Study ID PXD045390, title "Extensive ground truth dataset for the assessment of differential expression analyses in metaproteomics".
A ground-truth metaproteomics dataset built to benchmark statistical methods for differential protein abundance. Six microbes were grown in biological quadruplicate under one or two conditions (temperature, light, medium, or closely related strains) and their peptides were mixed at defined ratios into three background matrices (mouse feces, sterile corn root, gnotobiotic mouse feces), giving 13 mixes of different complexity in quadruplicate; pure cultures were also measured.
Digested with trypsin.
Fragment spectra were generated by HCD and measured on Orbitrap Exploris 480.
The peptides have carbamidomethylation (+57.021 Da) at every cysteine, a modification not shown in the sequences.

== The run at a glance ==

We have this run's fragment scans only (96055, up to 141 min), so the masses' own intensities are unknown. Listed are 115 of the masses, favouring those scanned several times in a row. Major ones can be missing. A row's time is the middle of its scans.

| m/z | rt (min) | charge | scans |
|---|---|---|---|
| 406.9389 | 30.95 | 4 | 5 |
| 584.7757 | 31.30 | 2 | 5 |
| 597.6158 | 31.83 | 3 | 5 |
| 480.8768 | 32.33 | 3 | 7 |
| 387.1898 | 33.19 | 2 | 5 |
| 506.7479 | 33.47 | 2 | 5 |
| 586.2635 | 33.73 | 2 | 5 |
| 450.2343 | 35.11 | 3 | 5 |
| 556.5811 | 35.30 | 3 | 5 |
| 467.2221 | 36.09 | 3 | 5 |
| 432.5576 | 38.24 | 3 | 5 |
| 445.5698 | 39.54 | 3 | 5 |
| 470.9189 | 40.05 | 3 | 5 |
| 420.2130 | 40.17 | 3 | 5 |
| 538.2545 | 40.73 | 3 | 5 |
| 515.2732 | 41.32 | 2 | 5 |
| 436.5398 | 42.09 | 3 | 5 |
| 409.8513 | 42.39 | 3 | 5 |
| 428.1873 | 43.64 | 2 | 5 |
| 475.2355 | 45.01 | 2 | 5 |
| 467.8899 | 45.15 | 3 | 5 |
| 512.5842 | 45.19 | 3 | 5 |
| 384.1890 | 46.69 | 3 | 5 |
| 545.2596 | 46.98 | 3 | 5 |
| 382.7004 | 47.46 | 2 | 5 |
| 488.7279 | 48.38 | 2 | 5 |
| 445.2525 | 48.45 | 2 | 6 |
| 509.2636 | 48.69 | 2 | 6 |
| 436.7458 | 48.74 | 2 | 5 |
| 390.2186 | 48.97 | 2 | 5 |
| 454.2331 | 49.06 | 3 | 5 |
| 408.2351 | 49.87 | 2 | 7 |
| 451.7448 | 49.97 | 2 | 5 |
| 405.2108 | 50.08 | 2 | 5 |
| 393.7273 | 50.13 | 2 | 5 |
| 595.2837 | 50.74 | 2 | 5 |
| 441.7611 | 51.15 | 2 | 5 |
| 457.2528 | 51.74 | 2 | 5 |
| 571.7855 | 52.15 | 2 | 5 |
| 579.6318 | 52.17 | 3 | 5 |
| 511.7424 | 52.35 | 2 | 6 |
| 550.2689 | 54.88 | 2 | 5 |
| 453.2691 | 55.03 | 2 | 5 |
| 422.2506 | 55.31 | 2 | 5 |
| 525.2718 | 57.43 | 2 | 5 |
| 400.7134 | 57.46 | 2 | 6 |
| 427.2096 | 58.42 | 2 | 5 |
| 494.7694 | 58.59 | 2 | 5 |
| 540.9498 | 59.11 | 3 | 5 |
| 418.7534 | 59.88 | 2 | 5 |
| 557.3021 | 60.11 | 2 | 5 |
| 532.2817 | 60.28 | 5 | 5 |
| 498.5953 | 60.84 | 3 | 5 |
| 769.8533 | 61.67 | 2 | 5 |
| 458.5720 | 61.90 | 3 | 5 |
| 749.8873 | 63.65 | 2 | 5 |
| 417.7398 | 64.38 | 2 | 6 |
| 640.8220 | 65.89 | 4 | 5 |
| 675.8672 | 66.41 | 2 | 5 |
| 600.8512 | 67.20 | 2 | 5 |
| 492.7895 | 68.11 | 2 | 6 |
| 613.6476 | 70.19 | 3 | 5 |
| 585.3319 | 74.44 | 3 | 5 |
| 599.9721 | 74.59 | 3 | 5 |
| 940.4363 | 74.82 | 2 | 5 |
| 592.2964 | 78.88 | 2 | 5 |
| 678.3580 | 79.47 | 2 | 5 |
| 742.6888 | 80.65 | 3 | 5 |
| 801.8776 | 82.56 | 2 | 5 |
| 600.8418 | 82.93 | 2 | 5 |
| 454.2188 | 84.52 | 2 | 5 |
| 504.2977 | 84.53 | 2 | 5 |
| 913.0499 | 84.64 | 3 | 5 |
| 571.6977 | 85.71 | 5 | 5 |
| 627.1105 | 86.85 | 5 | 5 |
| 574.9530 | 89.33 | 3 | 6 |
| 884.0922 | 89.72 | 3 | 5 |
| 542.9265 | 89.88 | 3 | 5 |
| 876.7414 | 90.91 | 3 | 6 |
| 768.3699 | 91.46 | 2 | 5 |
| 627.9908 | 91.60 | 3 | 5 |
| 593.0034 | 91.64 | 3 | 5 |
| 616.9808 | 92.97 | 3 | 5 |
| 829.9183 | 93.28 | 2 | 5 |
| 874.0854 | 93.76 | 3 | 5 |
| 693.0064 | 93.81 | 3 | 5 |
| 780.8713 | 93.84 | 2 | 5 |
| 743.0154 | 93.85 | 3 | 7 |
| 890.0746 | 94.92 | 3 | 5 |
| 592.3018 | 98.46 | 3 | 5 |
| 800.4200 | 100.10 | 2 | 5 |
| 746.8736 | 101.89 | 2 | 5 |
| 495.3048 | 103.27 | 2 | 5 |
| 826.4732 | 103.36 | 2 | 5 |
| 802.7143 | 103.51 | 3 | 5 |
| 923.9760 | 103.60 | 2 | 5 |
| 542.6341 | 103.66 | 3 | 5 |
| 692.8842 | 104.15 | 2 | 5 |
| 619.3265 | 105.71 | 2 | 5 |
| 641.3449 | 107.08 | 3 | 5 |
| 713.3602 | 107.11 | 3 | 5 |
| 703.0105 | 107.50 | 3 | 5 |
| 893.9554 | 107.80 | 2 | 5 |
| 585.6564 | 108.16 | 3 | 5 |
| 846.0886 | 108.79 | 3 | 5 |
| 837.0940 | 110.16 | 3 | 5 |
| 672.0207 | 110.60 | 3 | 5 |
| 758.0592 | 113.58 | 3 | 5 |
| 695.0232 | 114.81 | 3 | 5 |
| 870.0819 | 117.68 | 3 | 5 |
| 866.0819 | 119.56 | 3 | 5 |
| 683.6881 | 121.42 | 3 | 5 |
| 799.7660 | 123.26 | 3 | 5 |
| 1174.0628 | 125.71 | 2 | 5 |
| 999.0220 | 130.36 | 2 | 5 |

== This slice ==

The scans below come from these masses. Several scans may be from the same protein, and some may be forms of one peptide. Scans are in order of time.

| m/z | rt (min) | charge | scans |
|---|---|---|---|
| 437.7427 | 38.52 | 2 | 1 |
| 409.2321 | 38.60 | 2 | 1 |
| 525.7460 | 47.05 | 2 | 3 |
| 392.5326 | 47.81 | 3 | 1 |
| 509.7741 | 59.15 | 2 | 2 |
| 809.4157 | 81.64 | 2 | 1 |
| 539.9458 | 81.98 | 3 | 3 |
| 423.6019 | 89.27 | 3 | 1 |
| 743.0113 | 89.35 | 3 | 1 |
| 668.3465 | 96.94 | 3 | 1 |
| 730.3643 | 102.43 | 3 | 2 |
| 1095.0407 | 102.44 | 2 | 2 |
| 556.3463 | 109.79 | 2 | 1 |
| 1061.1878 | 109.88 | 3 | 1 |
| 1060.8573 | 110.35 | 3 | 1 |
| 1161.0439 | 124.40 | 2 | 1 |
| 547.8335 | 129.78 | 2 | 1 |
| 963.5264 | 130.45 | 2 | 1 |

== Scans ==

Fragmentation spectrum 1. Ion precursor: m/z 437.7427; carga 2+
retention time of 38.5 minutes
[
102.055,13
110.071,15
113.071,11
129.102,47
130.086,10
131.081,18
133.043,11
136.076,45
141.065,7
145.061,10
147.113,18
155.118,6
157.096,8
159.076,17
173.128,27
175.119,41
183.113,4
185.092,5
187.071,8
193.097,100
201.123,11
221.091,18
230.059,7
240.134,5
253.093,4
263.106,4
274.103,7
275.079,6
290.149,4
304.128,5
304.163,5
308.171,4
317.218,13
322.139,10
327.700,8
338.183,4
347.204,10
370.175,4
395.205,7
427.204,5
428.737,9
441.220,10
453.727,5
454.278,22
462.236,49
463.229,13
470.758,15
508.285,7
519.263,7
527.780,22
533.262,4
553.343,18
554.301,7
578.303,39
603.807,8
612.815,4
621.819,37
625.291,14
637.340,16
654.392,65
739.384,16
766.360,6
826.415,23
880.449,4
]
Best hit: GYTVHGIK, probability 99%
Identified fragments:
  147.113 y1
  317.218 y3
  454.278 y4
  553.343 y5
  654.392 y6
  327.700 y6^2
  221.091 b2
  322.139 b3
  129.102 y1-H2O
  130.086 y1-NH3
  304.128 b3-H2O
  193.097 a2
  428.737 p-H2O^2
  308.171 internal HGI
  338.183 internal TVH
  395.205 internal TVHG
  110.071 imm. H
  136.076 imm. Y
Apparently also in the isolation window: LSGEPSGQLHER, 3+, precursor 437.22. Ions: y1 175.119, b2 201.123, y2 304.163, y3 441.220, y4 554.301, y6 739.384, y7 826.415

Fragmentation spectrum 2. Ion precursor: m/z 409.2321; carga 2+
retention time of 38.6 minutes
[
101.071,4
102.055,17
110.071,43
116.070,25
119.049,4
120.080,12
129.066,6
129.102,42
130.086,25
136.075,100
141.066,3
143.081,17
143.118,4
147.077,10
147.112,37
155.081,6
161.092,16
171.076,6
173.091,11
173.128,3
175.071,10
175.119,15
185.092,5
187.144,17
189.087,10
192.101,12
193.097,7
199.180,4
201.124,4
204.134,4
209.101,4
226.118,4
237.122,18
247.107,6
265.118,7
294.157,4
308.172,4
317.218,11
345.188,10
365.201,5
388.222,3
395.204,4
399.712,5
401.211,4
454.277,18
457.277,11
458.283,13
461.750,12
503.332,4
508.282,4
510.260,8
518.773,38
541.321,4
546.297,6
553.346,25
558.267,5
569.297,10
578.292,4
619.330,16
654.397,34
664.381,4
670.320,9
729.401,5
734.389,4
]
Compared with scan 1, this peptide measures about 57.02 Da lighter. Recurring here: scan 1's y1, y3, y4, y5 and y6. Shifted by that mass: that scan's b3 to 265.118 (b2 here).
Best hit: YTVHGIK, probability 99%
Identified fragments:
  147.112 y1
  317.218 y3
  454.277 y4
  553.346 y5
  654.397 y6
  265.118 b2
  558.267 b5
  129.102 y1-H2O
  130.086 y1-NH3
  247.107 b2-H2O
  237.122 a2
  173.128 internal TV-CO
  201.124 internal TV
  294.157 internal VHG
  308.172 internal HGI
  395.204 internal TVHG
  110.071 imm. H
  136.075 imm. Y

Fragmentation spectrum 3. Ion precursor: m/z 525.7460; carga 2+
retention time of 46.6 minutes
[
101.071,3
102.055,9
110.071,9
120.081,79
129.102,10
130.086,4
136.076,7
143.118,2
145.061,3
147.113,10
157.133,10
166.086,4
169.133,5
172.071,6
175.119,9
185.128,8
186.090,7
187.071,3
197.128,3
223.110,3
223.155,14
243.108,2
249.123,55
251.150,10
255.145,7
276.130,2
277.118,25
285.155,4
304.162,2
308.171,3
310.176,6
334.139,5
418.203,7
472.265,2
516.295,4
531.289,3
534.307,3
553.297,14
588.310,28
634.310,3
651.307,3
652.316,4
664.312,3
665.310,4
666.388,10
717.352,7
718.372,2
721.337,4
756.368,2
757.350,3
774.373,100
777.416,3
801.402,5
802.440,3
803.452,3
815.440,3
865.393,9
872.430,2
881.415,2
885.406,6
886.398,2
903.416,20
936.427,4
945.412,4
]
Best hit: FEGEGLNER, probability 99%
Identified fragments:
  175.119 y1
  304.162 y2
  418.203 y3
  531.289 y4
  588.310 y5
  717.352 y6
  774.373 y7
  903.416 y8
  277.118 b2
  334.139 b3
  756.368 y7-H2O
  757.350 y7-NH3
  885.406 y8-H2O
  886.398 y8-NH3
  249.123 a2
  187.071 internal EG
  285.155 internal GLN
  102.055 imm. E
  120.081 imm. F

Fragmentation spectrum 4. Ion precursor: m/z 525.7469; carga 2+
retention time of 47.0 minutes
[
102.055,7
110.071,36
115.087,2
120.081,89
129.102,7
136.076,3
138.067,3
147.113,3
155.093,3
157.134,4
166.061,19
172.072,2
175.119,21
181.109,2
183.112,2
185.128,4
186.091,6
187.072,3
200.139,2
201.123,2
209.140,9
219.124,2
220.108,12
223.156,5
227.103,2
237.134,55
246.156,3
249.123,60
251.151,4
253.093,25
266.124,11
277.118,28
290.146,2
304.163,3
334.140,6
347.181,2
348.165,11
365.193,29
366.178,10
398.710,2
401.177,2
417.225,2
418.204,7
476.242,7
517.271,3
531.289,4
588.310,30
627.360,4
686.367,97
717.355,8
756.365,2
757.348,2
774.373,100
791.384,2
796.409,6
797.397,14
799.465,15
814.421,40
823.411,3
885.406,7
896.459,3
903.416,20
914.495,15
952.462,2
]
Same precursor as scan 3 and at about the same time. Shared peaks include scan 3's y1, y2, y3, y4, y5, y6, y7 and y8.
Best hit: FEGEGLNER, probability 99%
Identified fragments:
  175.119 y1
  304.163 y2
  418.204 y3
  531.289 y4
  588.310 y5
  717.355 y6
  774.373 y7
  903.416 y8
  277.118 b2
  334.140 b3
  401.177 y3-NH3
  756.365 y7-H2O
  757.348 y7-NH3
  885.406 y8-H2O
  249.123 a2
  187.072 internal EG
  102.055 imm. E
  120.081 imm. F

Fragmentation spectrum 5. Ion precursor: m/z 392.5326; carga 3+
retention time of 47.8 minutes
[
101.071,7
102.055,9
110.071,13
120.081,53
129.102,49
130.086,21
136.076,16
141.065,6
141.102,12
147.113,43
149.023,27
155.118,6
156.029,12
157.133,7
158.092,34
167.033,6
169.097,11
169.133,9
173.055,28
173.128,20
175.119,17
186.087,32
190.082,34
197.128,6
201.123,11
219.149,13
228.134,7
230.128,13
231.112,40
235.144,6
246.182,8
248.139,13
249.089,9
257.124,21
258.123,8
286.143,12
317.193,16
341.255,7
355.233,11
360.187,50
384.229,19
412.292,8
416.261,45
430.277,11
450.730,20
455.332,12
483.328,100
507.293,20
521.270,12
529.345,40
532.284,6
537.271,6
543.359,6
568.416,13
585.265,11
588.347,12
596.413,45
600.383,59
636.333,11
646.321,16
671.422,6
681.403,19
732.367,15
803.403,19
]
Best hit: QFPAAEHTFK, probability 99%
Identified fragments:
  147.113 y1
  532.284 y4
  732.367 y6
  803.403 y7
  450.730 y8^2
  129.102 y1-H2O
  130.086 y1-NH3
  258.123 b2-H2O
  101.071 a1
  248.139 a2
  102.055 imm. E
  110.071 imm. H
  120.081 imm. F

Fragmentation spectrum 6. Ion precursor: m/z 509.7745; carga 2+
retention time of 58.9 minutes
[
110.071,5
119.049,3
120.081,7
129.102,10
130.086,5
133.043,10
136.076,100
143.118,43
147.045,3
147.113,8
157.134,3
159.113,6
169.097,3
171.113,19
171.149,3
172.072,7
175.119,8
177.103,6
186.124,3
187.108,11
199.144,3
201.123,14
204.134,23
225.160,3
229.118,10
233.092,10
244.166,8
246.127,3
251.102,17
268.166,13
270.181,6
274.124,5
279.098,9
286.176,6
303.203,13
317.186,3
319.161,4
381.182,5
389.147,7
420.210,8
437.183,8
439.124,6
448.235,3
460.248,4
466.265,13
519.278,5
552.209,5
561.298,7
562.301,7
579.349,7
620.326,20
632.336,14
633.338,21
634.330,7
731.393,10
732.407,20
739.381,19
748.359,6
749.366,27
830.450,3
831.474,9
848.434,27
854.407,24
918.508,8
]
Best hit: GIVETVTGDK, probability 90%; GIVETVTDGK, probability 5%
Identified fragments for the first candidate:
  147.113 y1
  319.161 y3
  420.210 y4
  519.278 y5
  620.326 y6
  749.366 y7
  848.434 y8
  171.113 b2
  270.181 b3
  129.102 y1-H2O
  130.086 y1-NH3
  143.118 a2
Apparently also in the isolation window: YDCLYVGK, 2+, precursor 509.24. Ions: y2 204.134, b2 279.098, y3 303.203, y4 466.265, b4 552.209, y5 579.349, y6 739.381, y7 854.407

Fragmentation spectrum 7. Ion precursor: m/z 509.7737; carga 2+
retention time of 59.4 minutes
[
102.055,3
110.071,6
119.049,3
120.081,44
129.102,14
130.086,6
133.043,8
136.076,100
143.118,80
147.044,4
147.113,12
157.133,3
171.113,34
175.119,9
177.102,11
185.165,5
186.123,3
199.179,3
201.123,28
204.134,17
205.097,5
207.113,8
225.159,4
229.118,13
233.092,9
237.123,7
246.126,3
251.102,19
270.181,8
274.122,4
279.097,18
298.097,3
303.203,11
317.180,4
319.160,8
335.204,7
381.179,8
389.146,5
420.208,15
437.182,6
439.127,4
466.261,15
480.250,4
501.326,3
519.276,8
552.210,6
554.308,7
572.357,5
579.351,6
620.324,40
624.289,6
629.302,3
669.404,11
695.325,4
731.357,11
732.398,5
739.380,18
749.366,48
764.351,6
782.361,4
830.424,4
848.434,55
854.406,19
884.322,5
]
Same precursor as scan 6 and at about the same time. Recurring here: scan 6's b3, y1, y3, y4, y5, y6, y7 and y8.
Best hit: GIVETVTGDK, probability 95%
Identified fragments:
  147.113 y1
  319.160 y3
  420.208 y4
  519.276 y5
  620.324 y6
  749.366 y7
  848.434 y8
  171.113 b2
  270.181 b3
  129.102 y1-H2O
  130.086 y1-NH3
  731.357 y7-H2O
  830.424 y8-H2O
  143.118 a2
  102.055 imm. E
Apparently also in the isolation window: YDCLYVGK, 2+, precursor 509.24. Ions: y2 204.134, b2 279.097, y3 303.203, b3 439.127, b4 552.210, y5 579.351, y6 739.380, y7 854.406

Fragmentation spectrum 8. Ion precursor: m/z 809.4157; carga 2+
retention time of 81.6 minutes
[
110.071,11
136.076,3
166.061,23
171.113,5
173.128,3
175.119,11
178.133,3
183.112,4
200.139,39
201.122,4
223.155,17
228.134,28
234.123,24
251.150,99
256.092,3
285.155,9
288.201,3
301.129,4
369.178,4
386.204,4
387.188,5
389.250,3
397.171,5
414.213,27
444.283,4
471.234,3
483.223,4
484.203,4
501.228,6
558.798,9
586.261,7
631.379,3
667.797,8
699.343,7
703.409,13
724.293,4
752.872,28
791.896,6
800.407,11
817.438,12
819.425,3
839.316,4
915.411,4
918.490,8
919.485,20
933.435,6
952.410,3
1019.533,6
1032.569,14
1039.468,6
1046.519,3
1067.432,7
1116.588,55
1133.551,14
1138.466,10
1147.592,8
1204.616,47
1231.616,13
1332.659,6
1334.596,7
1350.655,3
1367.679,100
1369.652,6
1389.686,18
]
Best hit: LHYGDLTDTSNLIR, probability 99%
Identified fragments:
  175.119 y1
  288.201 y2
  703.409 y6
  919.485 y8
  1032.569 y9
  1147.592 y10
  1204.616 y11
  1367.679 y12
  752.872 y13^2
  251.150 b2
  414.213 b3
  471.234 b4
  586.261 b5
  699.343 b6
  915.411 b8
  1350.655 y12-NH3
  223.155 a2
  301.129 internal HY
  387.188 internal GDLT
  110.071 imm. H
  136.076 imm. Y
Apparently also in the isolation window: NLGTDPTTGEELTLR, 2+, precursor 808.91. Ions: b2 228.134, b3 285.155, b4 386.204, y3 389.250, b5 501.228, y5 631.379, y7 817.438, y8 918.490, y9 1019.533, y10 1116.588, y11 1231.616, y12 1332.659, y13 1389.686

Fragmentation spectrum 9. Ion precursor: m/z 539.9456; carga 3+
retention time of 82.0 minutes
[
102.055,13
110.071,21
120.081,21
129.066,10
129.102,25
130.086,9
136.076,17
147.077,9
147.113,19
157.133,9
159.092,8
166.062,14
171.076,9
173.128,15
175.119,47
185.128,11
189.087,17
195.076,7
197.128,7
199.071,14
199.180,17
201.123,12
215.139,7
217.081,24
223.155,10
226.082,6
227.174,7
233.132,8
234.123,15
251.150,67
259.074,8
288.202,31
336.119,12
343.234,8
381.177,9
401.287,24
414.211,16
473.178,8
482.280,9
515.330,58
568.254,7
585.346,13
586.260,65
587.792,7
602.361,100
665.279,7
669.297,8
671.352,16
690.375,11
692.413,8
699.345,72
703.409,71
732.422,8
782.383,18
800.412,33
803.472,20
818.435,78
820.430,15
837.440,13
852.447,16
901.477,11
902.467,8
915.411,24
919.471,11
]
The same neutral mass as scan 8, at another charge and at about the same time. Shared peaks include that scan's b2, b3, b5, b6, b8, y1, y2 and y6.
Best hit: LHYGDLTDTSNLIR, probability 99%
Identified fragments:
  175.119 y1
  288.202 y2
  401.287 y3
  515.330 y4
  602.361 y5
  703.409 y6
  818.435 y7
  251.150 b2
  414.211 b3
  586.260 b5
  699.345 b6
  915.411 b8
  901.477 y8-H2O
  568.254 b5-H2O
  782.383 b7-H2O
  223.155 a2
  671.352 a6
  171.076 internal TS-H2O
  189.087 internal TS
  197.128 internal LT-H2O
  199.071 internal TD-H2O
  199.180 internal LI-CO
  215.139 internal LT
  217.081 internal TD
  227.174 internal LI
  336.119 internal YGD
  473.178 internal HYGD
  110.071 imm. H
  136.076 imm. Y

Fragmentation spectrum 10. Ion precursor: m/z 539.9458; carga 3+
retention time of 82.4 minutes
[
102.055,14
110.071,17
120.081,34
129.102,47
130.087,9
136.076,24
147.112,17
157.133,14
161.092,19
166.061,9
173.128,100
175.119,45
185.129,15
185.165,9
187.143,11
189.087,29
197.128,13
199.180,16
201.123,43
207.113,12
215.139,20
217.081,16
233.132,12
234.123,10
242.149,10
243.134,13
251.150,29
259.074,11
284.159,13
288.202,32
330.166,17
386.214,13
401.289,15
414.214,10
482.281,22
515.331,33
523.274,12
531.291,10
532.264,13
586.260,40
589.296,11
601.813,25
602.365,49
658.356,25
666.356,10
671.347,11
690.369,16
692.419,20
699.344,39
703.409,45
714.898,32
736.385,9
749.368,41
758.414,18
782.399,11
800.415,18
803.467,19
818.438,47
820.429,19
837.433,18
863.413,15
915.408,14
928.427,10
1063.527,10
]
The same precursor as scan 9 and at about the same time. The peaks in common include scan 9's b8, y1, y2, y3, y4, y5, y6 and y7.
Best hit: LHYGDLTDTSNLIR, probability 99%
Identified fragments:
  175.119 y1
  288.202 y2
  401.289 y3
  515.331 y4
  602.365 y5
  703.409 y6
  818.438 y7
  251.150 b2
  414.214 b3
  586.260 b5
  699.344 b6
  915.408 b8
  800.415 y7-H2O
  386.214 a3
  671.347 a6
  110.071 imm. H
  136.076 imm. Y
Apparently also in the isolation window: SIELLSLNPEHPNR, 3+, precursor 540.29. Ions: b2 201.123, b3 330.166, y4 523.274, y6 749.368, y7 863.413, y9 1063.527

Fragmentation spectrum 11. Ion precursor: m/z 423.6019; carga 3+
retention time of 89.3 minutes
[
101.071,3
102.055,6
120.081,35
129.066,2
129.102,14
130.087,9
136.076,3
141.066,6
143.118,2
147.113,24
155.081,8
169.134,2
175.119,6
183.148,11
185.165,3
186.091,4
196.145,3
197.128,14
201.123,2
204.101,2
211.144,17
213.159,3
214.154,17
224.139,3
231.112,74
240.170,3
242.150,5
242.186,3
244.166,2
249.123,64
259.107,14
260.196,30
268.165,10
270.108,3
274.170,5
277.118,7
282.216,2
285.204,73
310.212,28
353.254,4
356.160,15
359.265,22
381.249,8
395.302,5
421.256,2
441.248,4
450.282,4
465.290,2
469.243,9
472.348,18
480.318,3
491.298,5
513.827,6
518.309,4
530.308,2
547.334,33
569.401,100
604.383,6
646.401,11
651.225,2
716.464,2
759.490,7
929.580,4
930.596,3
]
Best hit: QLPGLIVPFKR isolated at M+1, probability 99%
Identified fragments:
  175.119 y1
  450.282 y3
  547.334 y4
  274.170 y4^2
  646.401 y5
  759.490 y6
  513.827 y9^2
  242.150 b2
  285.204 y2-H2O
  530.308 y4-NH3
  224.139 b2-H2O
  491.298 b5-H2O
  604.383 b6-H2O
  101.071 a1
  214.154 a2
  120.081 imm. F

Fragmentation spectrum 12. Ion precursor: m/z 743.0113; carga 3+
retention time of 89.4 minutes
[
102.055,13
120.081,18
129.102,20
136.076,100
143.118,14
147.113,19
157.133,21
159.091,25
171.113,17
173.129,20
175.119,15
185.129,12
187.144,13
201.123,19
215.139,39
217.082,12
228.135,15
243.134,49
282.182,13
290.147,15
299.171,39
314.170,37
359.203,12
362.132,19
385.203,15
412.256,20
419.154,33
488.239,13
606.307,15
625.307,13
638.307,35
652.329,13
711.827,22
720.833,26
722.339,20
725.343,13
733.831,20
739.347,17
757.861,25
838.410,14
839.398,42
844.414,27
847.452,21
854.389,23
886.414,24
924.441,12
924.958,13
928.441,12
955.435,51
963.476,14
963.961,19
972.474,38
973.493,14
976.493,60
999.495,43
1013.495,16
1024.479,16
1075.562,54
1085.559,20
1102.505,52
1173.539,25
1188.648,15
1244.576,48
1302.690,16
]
Best hit: ESYGLYACNGILFNHESPR, probability 98%
Identified fragments:
  175.119 y1
  359.203 y3
  488.239 y4
  625.307 y5
  739.347 y6
  886.414 y7
  999.495 y8
  722.339 y12^2
  757.861 y13^2
  839.398 y14^2
  924.441 y16^2
  217.082 b2
  362.132 b3-H2O
  419.154 b4-H2O
  102.055 a1
  120.081 imm. F
  136.076 imm. Y
Apparently also in the isolation window: LEAAFTSDLGGYDK, 2+, precursor 743.86. Ions: y1 147.113, b2 243.134, b3 314.170, y6 652.329, y8 854.389, y9 955.435, y10 1102.505, y11 1173.539, y12 1244.576

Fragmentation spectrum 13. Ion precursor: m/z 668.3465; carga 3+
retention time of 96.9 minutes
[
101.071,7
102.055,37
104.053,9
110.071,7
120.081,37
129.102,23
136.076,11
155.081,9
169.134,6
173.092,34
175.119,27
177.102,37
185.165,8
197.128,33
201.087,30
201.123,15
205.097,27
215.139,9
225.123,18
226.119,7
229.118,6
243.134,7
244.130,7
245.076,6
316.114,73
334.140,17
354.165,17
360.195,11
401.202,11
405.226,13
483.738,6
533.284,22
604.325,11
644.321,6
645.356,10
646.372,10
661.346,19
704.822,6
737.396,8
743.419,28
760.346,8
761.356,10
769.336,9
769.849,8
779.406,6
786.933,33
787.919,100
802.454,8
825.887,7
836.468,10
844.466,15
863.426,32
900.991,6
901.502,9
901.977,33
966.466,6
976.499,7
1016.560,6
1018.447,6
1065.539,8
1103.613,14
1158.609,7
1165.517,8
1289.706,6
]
Best hit: AEDLPYRPCVGVMILNR, probability 90%
Identified fragments:
  175.119 y1
  646.372 y5
  802.454 y7
  1158.609 y10
  787.919 y13^2
  844.466 y14^2
  901.977 y15^2
  201.087 b2
  316.114 b3
  779.406 y13-NH3^2
  173.092 a2
  102.055 imm. E
  104.053 imm. M
  136.076 imm. Y

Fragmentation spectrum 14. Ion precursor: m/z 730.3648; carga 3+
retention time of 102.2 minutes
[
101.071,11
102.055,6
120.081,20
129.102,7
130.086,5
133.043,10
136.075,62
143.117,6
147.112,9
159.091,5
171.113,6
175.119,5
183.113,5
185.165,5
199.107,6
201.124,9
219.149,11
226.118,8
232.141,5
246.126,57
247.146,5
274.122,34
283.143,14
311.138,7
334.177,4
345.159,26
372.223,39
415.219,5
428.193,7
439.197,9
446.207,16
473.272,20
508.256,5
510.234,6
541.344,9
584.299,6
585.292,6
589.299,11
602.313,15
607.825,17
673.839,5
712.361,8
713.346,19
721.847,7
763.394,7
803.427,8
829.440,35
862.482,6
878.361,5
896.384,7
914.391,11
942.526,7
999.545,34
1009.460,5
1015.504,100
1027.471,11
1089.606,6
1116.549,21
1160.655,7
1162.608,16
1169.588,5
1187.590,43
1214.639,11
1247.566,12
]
Best hit: FYQASTSELYGLVQETPQK, probability 99%
Identified fragments:
  147.112 y1
  372.223 y3
  473.272 y4
  602.313 y5
  829.440 y7
  415.219 y7^2
  942.526 y8
  999.545 y9
  1162.608 y10
  311.138 b2
  439.197 b3
  510.234 b4
  914.391 b8
  1027.471 b9
  1247.566 b11
  129.102 y1-H2O
  130.086 y1-NH3
  584.299 y5-H2O
  585.292 y5-NH3
  712.361 y6-H2O
  713.346 y6-NH3
  896.384 b8-H2O
  1009.460 b9-H2O
  283.143 a2
  143.117 internal GL-CO
  171.113 internal GL
  199.107 internal TP
  226.118 internal PQ
  334.177 internal LYG
  101.071 imm. Q
  102.055 imm. E
  120.081 imm. F
  136.075 imm. Y
Apparently also in the isolation window: CIATPDMMPLVGR, 2+, precursor 730.85. Ions: y1 175.119, y2 232.141, b2 274.122, b3 345.159, b4 446.207, y5 541.344, y7 803.427, y9 1015.504, y10 1116.549, y11 1187.590

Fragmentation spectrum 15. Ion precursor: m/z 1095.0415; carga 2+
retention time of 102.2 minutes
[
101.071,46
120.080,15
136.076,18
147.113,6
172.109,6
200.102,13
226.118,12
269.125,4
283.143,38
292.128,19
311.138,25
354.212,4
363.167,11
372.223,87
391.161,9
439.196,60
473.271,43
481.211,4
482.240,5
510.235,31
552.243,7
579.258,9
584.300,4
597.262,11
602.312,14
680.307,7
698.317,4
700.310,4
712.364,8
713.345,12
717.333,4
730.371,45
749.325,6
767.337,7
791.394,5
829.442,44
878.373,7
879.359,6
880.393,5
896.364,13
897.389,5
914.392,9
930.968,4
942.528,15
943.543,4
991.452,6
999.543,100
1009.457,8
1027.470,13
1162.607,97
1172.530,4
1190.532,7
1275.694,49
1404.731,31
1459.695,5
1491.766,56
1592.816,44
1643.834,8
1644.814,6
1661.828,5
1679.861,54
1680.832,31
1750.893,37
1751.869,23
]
Same neutral mass as scan 14, in a different charge state and at about the same time. The peaks in common include scan 14's y1, y3, y4, y5, y7, y8, y9 and y10.
Best hit: FYQASTSELYGLVQETPQK, probability 99%
Identified fragments:
  147.113 y1
  372.223 y3
  473.271 y4
  602.312 y5
  730.371 y6
  829.442 y7
  942.528 y8
  999.543 y9
  1162.607 y10
  1275.694 y11
  1404.731 y12
  1491.766 y13
  1592.816 y14
  1750.893 y16
  311.138 b2
  439.196 b3
  510.235 b4
  597.262 b5
  698.317 b6
  914.392 b8
  1027.470 b9
  1190.532 b10
  1459.695 b13
  354.212 y3-H2O
  584.300 y5-H2O
  712.364 y6-H2O
  713.345 y6-NH3
  1661.828 y15-H2O
  930.968 y17-H2O^2
  579.258 b5-H2O
  680.307 b6-H2O
  767.337 b7-H2O
  1009.457 b9-H2O
  1172.530 b10-H2O
  283.143 a2
  482.240 a4
  172.109 internal QA-CO
  200.102 internal QA
  226.118 internal PQ
  292.128 internal YQ
  363.167 internal YQA
  101.071 imm. Q
  120.080 imm. F
  136.076 imm. Y

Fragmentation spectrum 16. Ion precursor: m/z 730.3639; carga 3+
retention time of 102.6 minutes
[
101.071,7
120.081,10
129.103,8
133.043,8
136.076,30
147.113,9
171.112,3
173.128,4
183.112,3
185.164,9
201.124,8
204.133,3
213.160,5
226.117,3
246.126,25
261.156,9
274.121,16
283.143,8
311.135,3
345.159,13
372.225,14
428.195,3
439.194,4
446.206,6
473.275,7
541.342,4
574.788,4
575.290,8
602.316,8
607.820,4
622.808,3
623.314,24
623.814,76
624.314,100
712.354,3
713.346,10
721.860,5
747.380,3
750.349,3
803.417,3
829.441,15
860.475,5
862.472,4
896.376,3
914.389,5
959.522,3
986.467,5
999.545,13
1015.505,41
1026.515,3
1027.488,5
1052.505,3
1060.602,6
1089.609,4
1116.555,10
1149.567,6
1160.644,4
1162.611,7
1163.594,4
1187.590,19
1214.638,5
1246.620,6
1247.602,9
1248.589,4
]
The same neutral mass as scan 15, in a different charge state and at about the same time. Recurring here: scan 15's b8, y1, y3, y4, y5, y7, y9 and y10.
Best hit: FYQASTSELYGLVQETPQK, probability 99%
Identified fragments:
  147.113 y1
  372.225 y3
  473.275 y4
  602.316 y5
  829.441 y7
  999.545 y9
  1162.611 y10
  311.135 b2
  439.194 b3
  914.389 b8
  129.103 y1-H2O
  712.354 y6-H2O
  713.346 y6-NH3
  896.376 b8-H2O
  283.143 a2
  101.071 imm. Q
  120.081 imm. F
  136.076 imm. Y
Apparently also in the isolation window: CIATPDMMPLVGR, 2+, precursor 730.85. Ions: b2 274.121, b3 345.159, b4 446.206, y5 541.342, y9 1015.505, y10 1116.555, y11 1187.590

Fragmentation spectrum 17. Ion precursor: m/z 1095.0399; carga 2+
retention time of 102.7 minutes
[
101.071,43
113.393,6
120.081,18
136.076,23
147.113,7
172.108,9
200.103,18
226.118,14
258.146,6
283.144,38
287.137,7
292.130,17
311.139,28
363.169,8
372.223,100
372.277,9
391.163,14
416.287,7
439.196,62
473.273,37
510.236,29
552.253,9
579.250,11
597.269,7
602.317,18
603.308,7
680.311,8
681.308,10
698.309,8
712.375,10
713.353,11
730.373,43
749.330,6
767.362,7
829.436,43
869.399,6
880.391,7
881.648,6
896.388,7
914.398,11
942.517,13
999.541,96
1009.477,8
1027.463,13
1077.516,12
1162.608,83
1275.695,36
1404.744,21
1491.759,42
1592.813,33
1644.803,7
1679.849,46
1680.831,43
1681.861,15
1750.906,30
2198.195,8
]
The same precursor as scan 15 and at about the same time. Shared peaks include that scan's y8, y9, y10, y11, y12, y13, y14 and y16.
Best hit: FYQASTSELYGLVQETPQK, probability 99%
Identified fragments:
  147.113 y1
  372.223 y3
  473.273 y4
  602.317 y5
  730.373 y6
  829.436 y7
  942.517 y8
  999.541 y9
  1162.608 y10
  1275.695 y11
  1404.744 y12
  1491.759 y13
  1592.813 y14
  1679.849 y15
  1750.906 y16
  311.139 b2
  439.196 b3
  510.236 b4
  597.269 b5
  698.309 b6
  914.398 b8
  1027.463 b9
  258.146 y2-NH3
  712.375 y6-H2O
  713.353 y6-NH3
  579.250 b5-H2O
  680.311 b6-H2O
  896.388 b8-H2O
  1009.477 b9-H2O
  283.144 a2
  172.108 internal QA-CO
  200.103 internal QA
  226.118 internal PQ
  287.137 internal QAS
  292.130 internal YQ
  363.169 internal YQA
  101.071 imm. Q
  120.081 imm. F
  136.076 imm. Y

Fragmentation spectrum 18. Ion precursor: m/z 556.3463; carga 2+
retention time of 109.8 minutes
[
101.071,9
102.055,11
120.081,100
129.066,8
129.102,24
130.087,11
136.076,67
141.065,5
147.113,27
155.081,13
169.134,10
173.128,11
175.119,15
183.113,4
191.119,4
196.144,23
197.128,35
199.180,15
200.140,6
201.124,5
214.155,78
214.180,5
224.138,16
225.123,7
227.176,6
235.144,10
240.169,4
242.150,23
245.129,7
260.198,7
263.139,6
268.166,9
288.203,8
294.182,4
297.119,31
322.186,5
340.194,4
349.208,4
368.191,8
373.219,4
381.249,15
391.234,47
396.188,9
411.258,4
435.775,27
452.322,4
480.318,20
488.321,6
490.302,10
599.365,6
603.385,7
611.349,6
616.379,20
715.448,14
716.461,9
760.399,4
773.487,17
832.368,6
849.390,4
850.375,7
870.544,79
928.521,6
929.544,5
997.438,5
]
Best hit: QLPGLIVPFK, probability 99%
Identified fragments:
  147.113 y1
  294.182 y2
  391.234 y3
  490.302 y4
  603.385 y5
  773.487 y7
  870.544 y8
  435.775 y8^2
  242.150 b2
  129.102 y1-H2O
  130.087 y1-NH3
  224.138 b2-H2O
  225.123 b2-NH3
  101.071 a1
  214.155 a2
  155.081 internal PG
  169.134 internal VP-CO
  197.128 internal VP
  199.180 internal LI-CO
  227.176 internal LI
  245.129 internal PF
  268.166 internal LPG
  381.249 internal LPGL
  480.318 internal PGLIV
  120.081 imm. F

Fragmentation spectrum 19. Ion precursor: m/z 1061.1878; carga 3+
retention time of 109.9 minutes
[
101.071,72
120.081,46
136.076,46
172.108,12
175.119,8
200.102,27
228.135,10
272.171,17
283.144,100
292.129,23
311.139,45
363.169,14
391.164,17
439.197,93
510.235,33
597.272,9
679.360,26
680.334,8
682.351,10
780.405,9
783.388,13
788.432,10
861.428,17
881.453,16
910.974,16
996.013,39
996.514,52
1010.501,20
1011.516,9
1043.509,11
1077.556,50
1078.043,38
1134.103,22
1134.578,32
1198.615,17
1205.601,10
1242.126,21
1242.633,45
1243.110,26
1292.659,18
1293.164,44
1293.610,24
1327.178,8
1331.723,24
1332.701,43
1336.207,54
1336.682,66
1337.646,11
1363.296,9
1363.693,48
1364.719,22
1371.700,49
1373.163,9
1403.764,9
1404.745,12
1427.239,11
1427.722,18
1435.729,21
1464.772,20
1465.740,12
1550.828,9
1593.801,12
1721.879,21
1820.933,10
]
Best hit: FYQASTSELYGLVQETPQKETTPFYPR isolated at M+1, probability 99%
Identified fragments:
  175.119 y1
  272.171 y2
  679.360 y5
  780.405 y6
  881.453 y7
  1010.501 y8
  1363.693 y11
  682.351 y11^2
  1464.772 y12
  1593.801 y13
  1721.879 y14
  861.428 y14^2
  1820.933 y15
  910.974 y15^2
  996.013 y17^2
  1077.556 y18^2
  1134.103 y19^2
  1198.615 y20^2
  1242.126 y21^2
  1292.659 y22^2
  1371.700 y24^2
  1435.729 y25^2
  311.139 b2
  439.197 b3
  510.235 b4
  597.272 b5
  1327.178 y23-H2O^2
  1243.110 b22-NH3^2
  283.144 a2
  172.108 internal QA-CO
  200.102 internal QA
  228.135 internal VQ
  292.129 internal YQ
  363.169 internal YQA
  101.071 imm. Q
  120.081 imm. F
  136.076 imm. Y
  996.514 y17^2 M+1
  1242.633 y21^2 M+1
  1293.164 y22^2 M+1

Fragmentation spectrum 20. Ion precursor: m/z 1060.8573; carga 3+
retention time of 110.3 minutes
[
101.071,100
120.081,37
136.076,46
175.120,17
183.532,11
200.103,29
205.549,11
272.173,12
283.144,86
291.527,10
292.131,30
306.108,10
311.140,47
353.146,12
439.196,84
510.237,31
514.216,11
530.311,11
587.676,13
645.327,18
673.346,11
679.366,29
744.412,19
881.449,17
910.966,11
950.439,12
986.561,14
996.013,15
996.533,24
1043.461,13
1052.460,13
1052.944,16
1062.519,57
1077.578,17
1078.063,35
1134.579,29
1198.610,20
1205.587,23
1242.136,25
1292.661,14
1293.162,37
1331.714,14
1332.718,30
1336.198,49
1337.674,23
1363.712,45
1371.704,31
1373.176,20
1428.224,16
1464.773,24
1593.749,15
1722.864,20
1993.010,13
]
Compared with scan 14, the neutral mass is about 991.48 Da heavier. The peaks in common include scan 14's b2, b3 and b4. Shifted by that mass, divided by the ion's charge: scan 14's y3 to 1363.712 (y11 here), y4 to 1464.773 (y12 here), y7^2 to 910.966 (y15^2 here).
Best hit: FYQASTSELYGLVQETPQKETTPFYPR, probability 99%
Identified fragments:
  175.120 y1
  272.173 y2
  679.366 y5
  881.449 y7
  1363.712 y11
  1464.773 y12
  910.966 y15^2
  996.013 y17^2
  1198.610 y20^2
  1242.136 y21^2
  1292.661 y22^2
  1371.704 y24^2
  311.140 b2
  439.196 b3
  510.237 b4
  673.346 y11-H2O^2
  283.144 a2
  200.103 internal QA
  292.131 internal YQ
  101.071 imm. Q
  120.081 imm. F
  136.076 imm. Y
  1293.162 y22^2 M+1

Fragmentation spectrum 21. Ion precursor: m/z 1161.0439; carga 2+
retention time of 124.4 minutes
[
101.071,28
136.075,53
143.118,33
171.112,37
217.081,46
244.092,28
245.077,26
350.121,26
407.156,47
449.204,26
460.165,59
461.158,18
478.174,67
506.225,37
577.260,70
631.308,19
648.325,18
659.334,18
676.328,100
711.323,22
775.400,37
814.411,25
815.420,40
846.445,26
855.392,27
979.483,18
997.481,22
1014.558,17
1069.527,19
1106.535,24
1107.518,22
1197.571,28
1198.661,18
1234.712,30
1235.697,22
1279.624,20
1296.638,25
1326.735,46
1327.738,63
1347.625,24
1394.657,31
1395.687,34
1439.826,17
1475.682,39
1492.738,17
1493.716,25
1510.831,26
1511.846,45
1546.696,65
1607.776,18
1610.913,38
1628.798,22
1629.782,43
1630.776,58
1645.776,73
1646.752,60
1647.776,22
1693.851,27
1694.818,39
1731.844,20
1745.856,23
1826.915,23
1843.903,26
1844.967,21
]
Best hit: AVYDQVVAEFQHLETLQSED, probability 90%
Identified fragments:
  350.121 y3
  478.174 y4
  1475.682 y12
  1546.696 y13
  1645.776 y14
  171.112 b2
  449.204 b4
  577.260 b5
  676.328 b6
  775.400 b7
  846.445 b8
  1629.782 b14
  1843.903 b16
  245.077 y2-H2O
  460.165 y4-H2O
  461.158 y4-NH3
  1826.915 b16-NH3
  143.118 a2
  407.156 internal YDQ
  506.225 internal VYDQ
  101.071 imm. Q
  136.075 imm. Y
  1630.776 b14 M+1

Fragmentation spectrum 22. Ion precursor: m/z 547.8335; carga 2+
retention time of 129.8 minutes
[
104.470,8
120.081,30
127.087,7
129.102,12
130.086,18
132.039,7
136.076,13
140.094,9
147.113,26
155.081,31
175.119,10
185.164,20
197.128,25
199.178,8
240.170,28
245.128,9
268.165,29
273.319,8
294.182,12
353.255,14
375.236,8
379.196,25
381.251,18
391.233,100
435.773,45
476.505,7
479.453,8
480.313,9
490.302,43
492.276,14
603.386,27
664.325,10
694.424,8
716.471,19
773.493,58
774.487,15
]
Relative to scan 18, this peptide measures about 17.03 Da lighter. Shared peaks include scan 18's y1, y2, y3, y4, y5, y7 and y8^2.
Best hit: (pyro)-QLPGLIVPFK, probability 99%
Identified fragments:
  147.113 y1
  294.182 y2
  391.233 y3
  490.302 y4
  603.386 y5
  716.471 y6
  773.493 y7
  435.773 y8^2
  379.196 b4
  492.276 b5
  129.102 y1-H2O
  130.086 y1-NH3
  197.128 a2
  127.087 internal PG-CO
  155.081 internal PG
  245.128 internal PF
  268.165 internal LPG
  381.251 internal LPGL
  120.081 imm. F

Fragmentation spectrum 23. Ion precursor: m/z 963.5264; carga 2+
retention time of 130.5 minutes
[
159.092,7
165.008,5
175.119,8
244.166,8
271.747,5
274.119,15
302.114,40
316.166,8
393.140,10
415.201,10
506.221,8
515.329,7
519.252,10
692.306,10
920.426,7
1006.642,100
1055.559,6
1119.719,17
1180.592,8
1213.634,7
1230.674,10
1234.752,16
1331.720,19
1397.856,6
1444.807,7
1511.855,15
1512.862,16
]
Best hit: DWINYDLPPALIGIGLR, probability 90%
Identified fragments:
  175.119 y1
  515.329 y5
  1006.642 y10
  1119.719 y11
  1234.752 y12
  1511.855 y14
  302.114 b2
  415.201 b3
  692.306 b5
  920.426 b7
  274.119 a2
  393.140 internal NYD
  506.221 internal INYD
  159.092 imm. W
  1512.862 y14 M+1

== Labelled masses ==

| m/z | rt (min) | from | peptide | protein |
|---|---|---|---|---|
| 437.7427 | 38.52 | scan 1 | GYTVHGIK | gmd |
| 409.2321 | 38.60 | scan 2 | YTVHGIK | gmd |
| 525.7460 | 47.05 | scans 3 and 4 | FEGEGLNER | gmd |
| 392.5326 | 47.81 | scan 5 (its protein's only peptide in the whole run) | QFPAAEHTFK | panB (rests on one peptide) |
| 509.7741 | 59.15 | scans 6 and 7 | GIVETVTGDK | gmd |
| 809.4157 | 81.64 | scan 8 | LHYGDLTDTSNLIR | gmd |
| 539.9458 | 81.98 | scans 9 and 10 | LHYGDLTDTSNLIR | gmd |
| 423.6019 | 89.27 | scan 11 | QLPGLIVPFKR isolated at M+1 | rppH |
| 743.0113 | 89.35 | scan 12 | ESYGLYACNGILFNHESPR | gmd |
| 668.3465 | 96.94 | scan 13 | AEDLPYRPCVGVMILNR | rppH |
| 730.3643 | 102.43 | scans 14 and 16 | FYQASTSELYGLVQETPQK | gmd |
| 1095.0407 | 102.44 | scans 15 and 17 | FYQASTSELYGLVQETPQK | gmd |
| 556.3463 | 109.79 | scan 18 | QLPGLIVPFK | rppH |
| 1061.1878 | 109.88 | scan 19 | FYQASTSELYGLVQETPQKETTPFYPR isolated at M+1 | gmd |
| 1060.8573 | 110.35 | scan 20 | FYQASTSELYGLVQETPQKETTPFYPR | gmd |
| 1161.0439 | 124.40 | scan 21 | AVYDQVVAEFQHLETLQSED | rppH |
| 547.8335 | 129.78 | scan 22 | (pyro)-QLPGLIVPFK | rppH |
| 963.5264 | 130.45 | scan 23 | DWINYDLPPALIGIGLR | rppH |

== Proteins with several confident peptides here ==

- Scans 1, 2, 3, 4, 6, 7, 8, 9, 10, 12, 14, 15, 16, 17, 19 and 20: 8 peptides of GDP-mannose 4,6-dehydratase (gmd, Q7WYQ5, Rhizobium johnstonii). These scans cover residues 26-33, 60-73, 128-154, 173-191 and 276-294 of its 372 residues.
- Scans 11, 13, 18, 21, 22 and 23: 5 peptides of RNA pyrophosphohydrolase (rppH, Q1MA63, Rhizobium johnstonii). These scans cover residues 8-24, 86-102 and 147-177 of its 177 residues.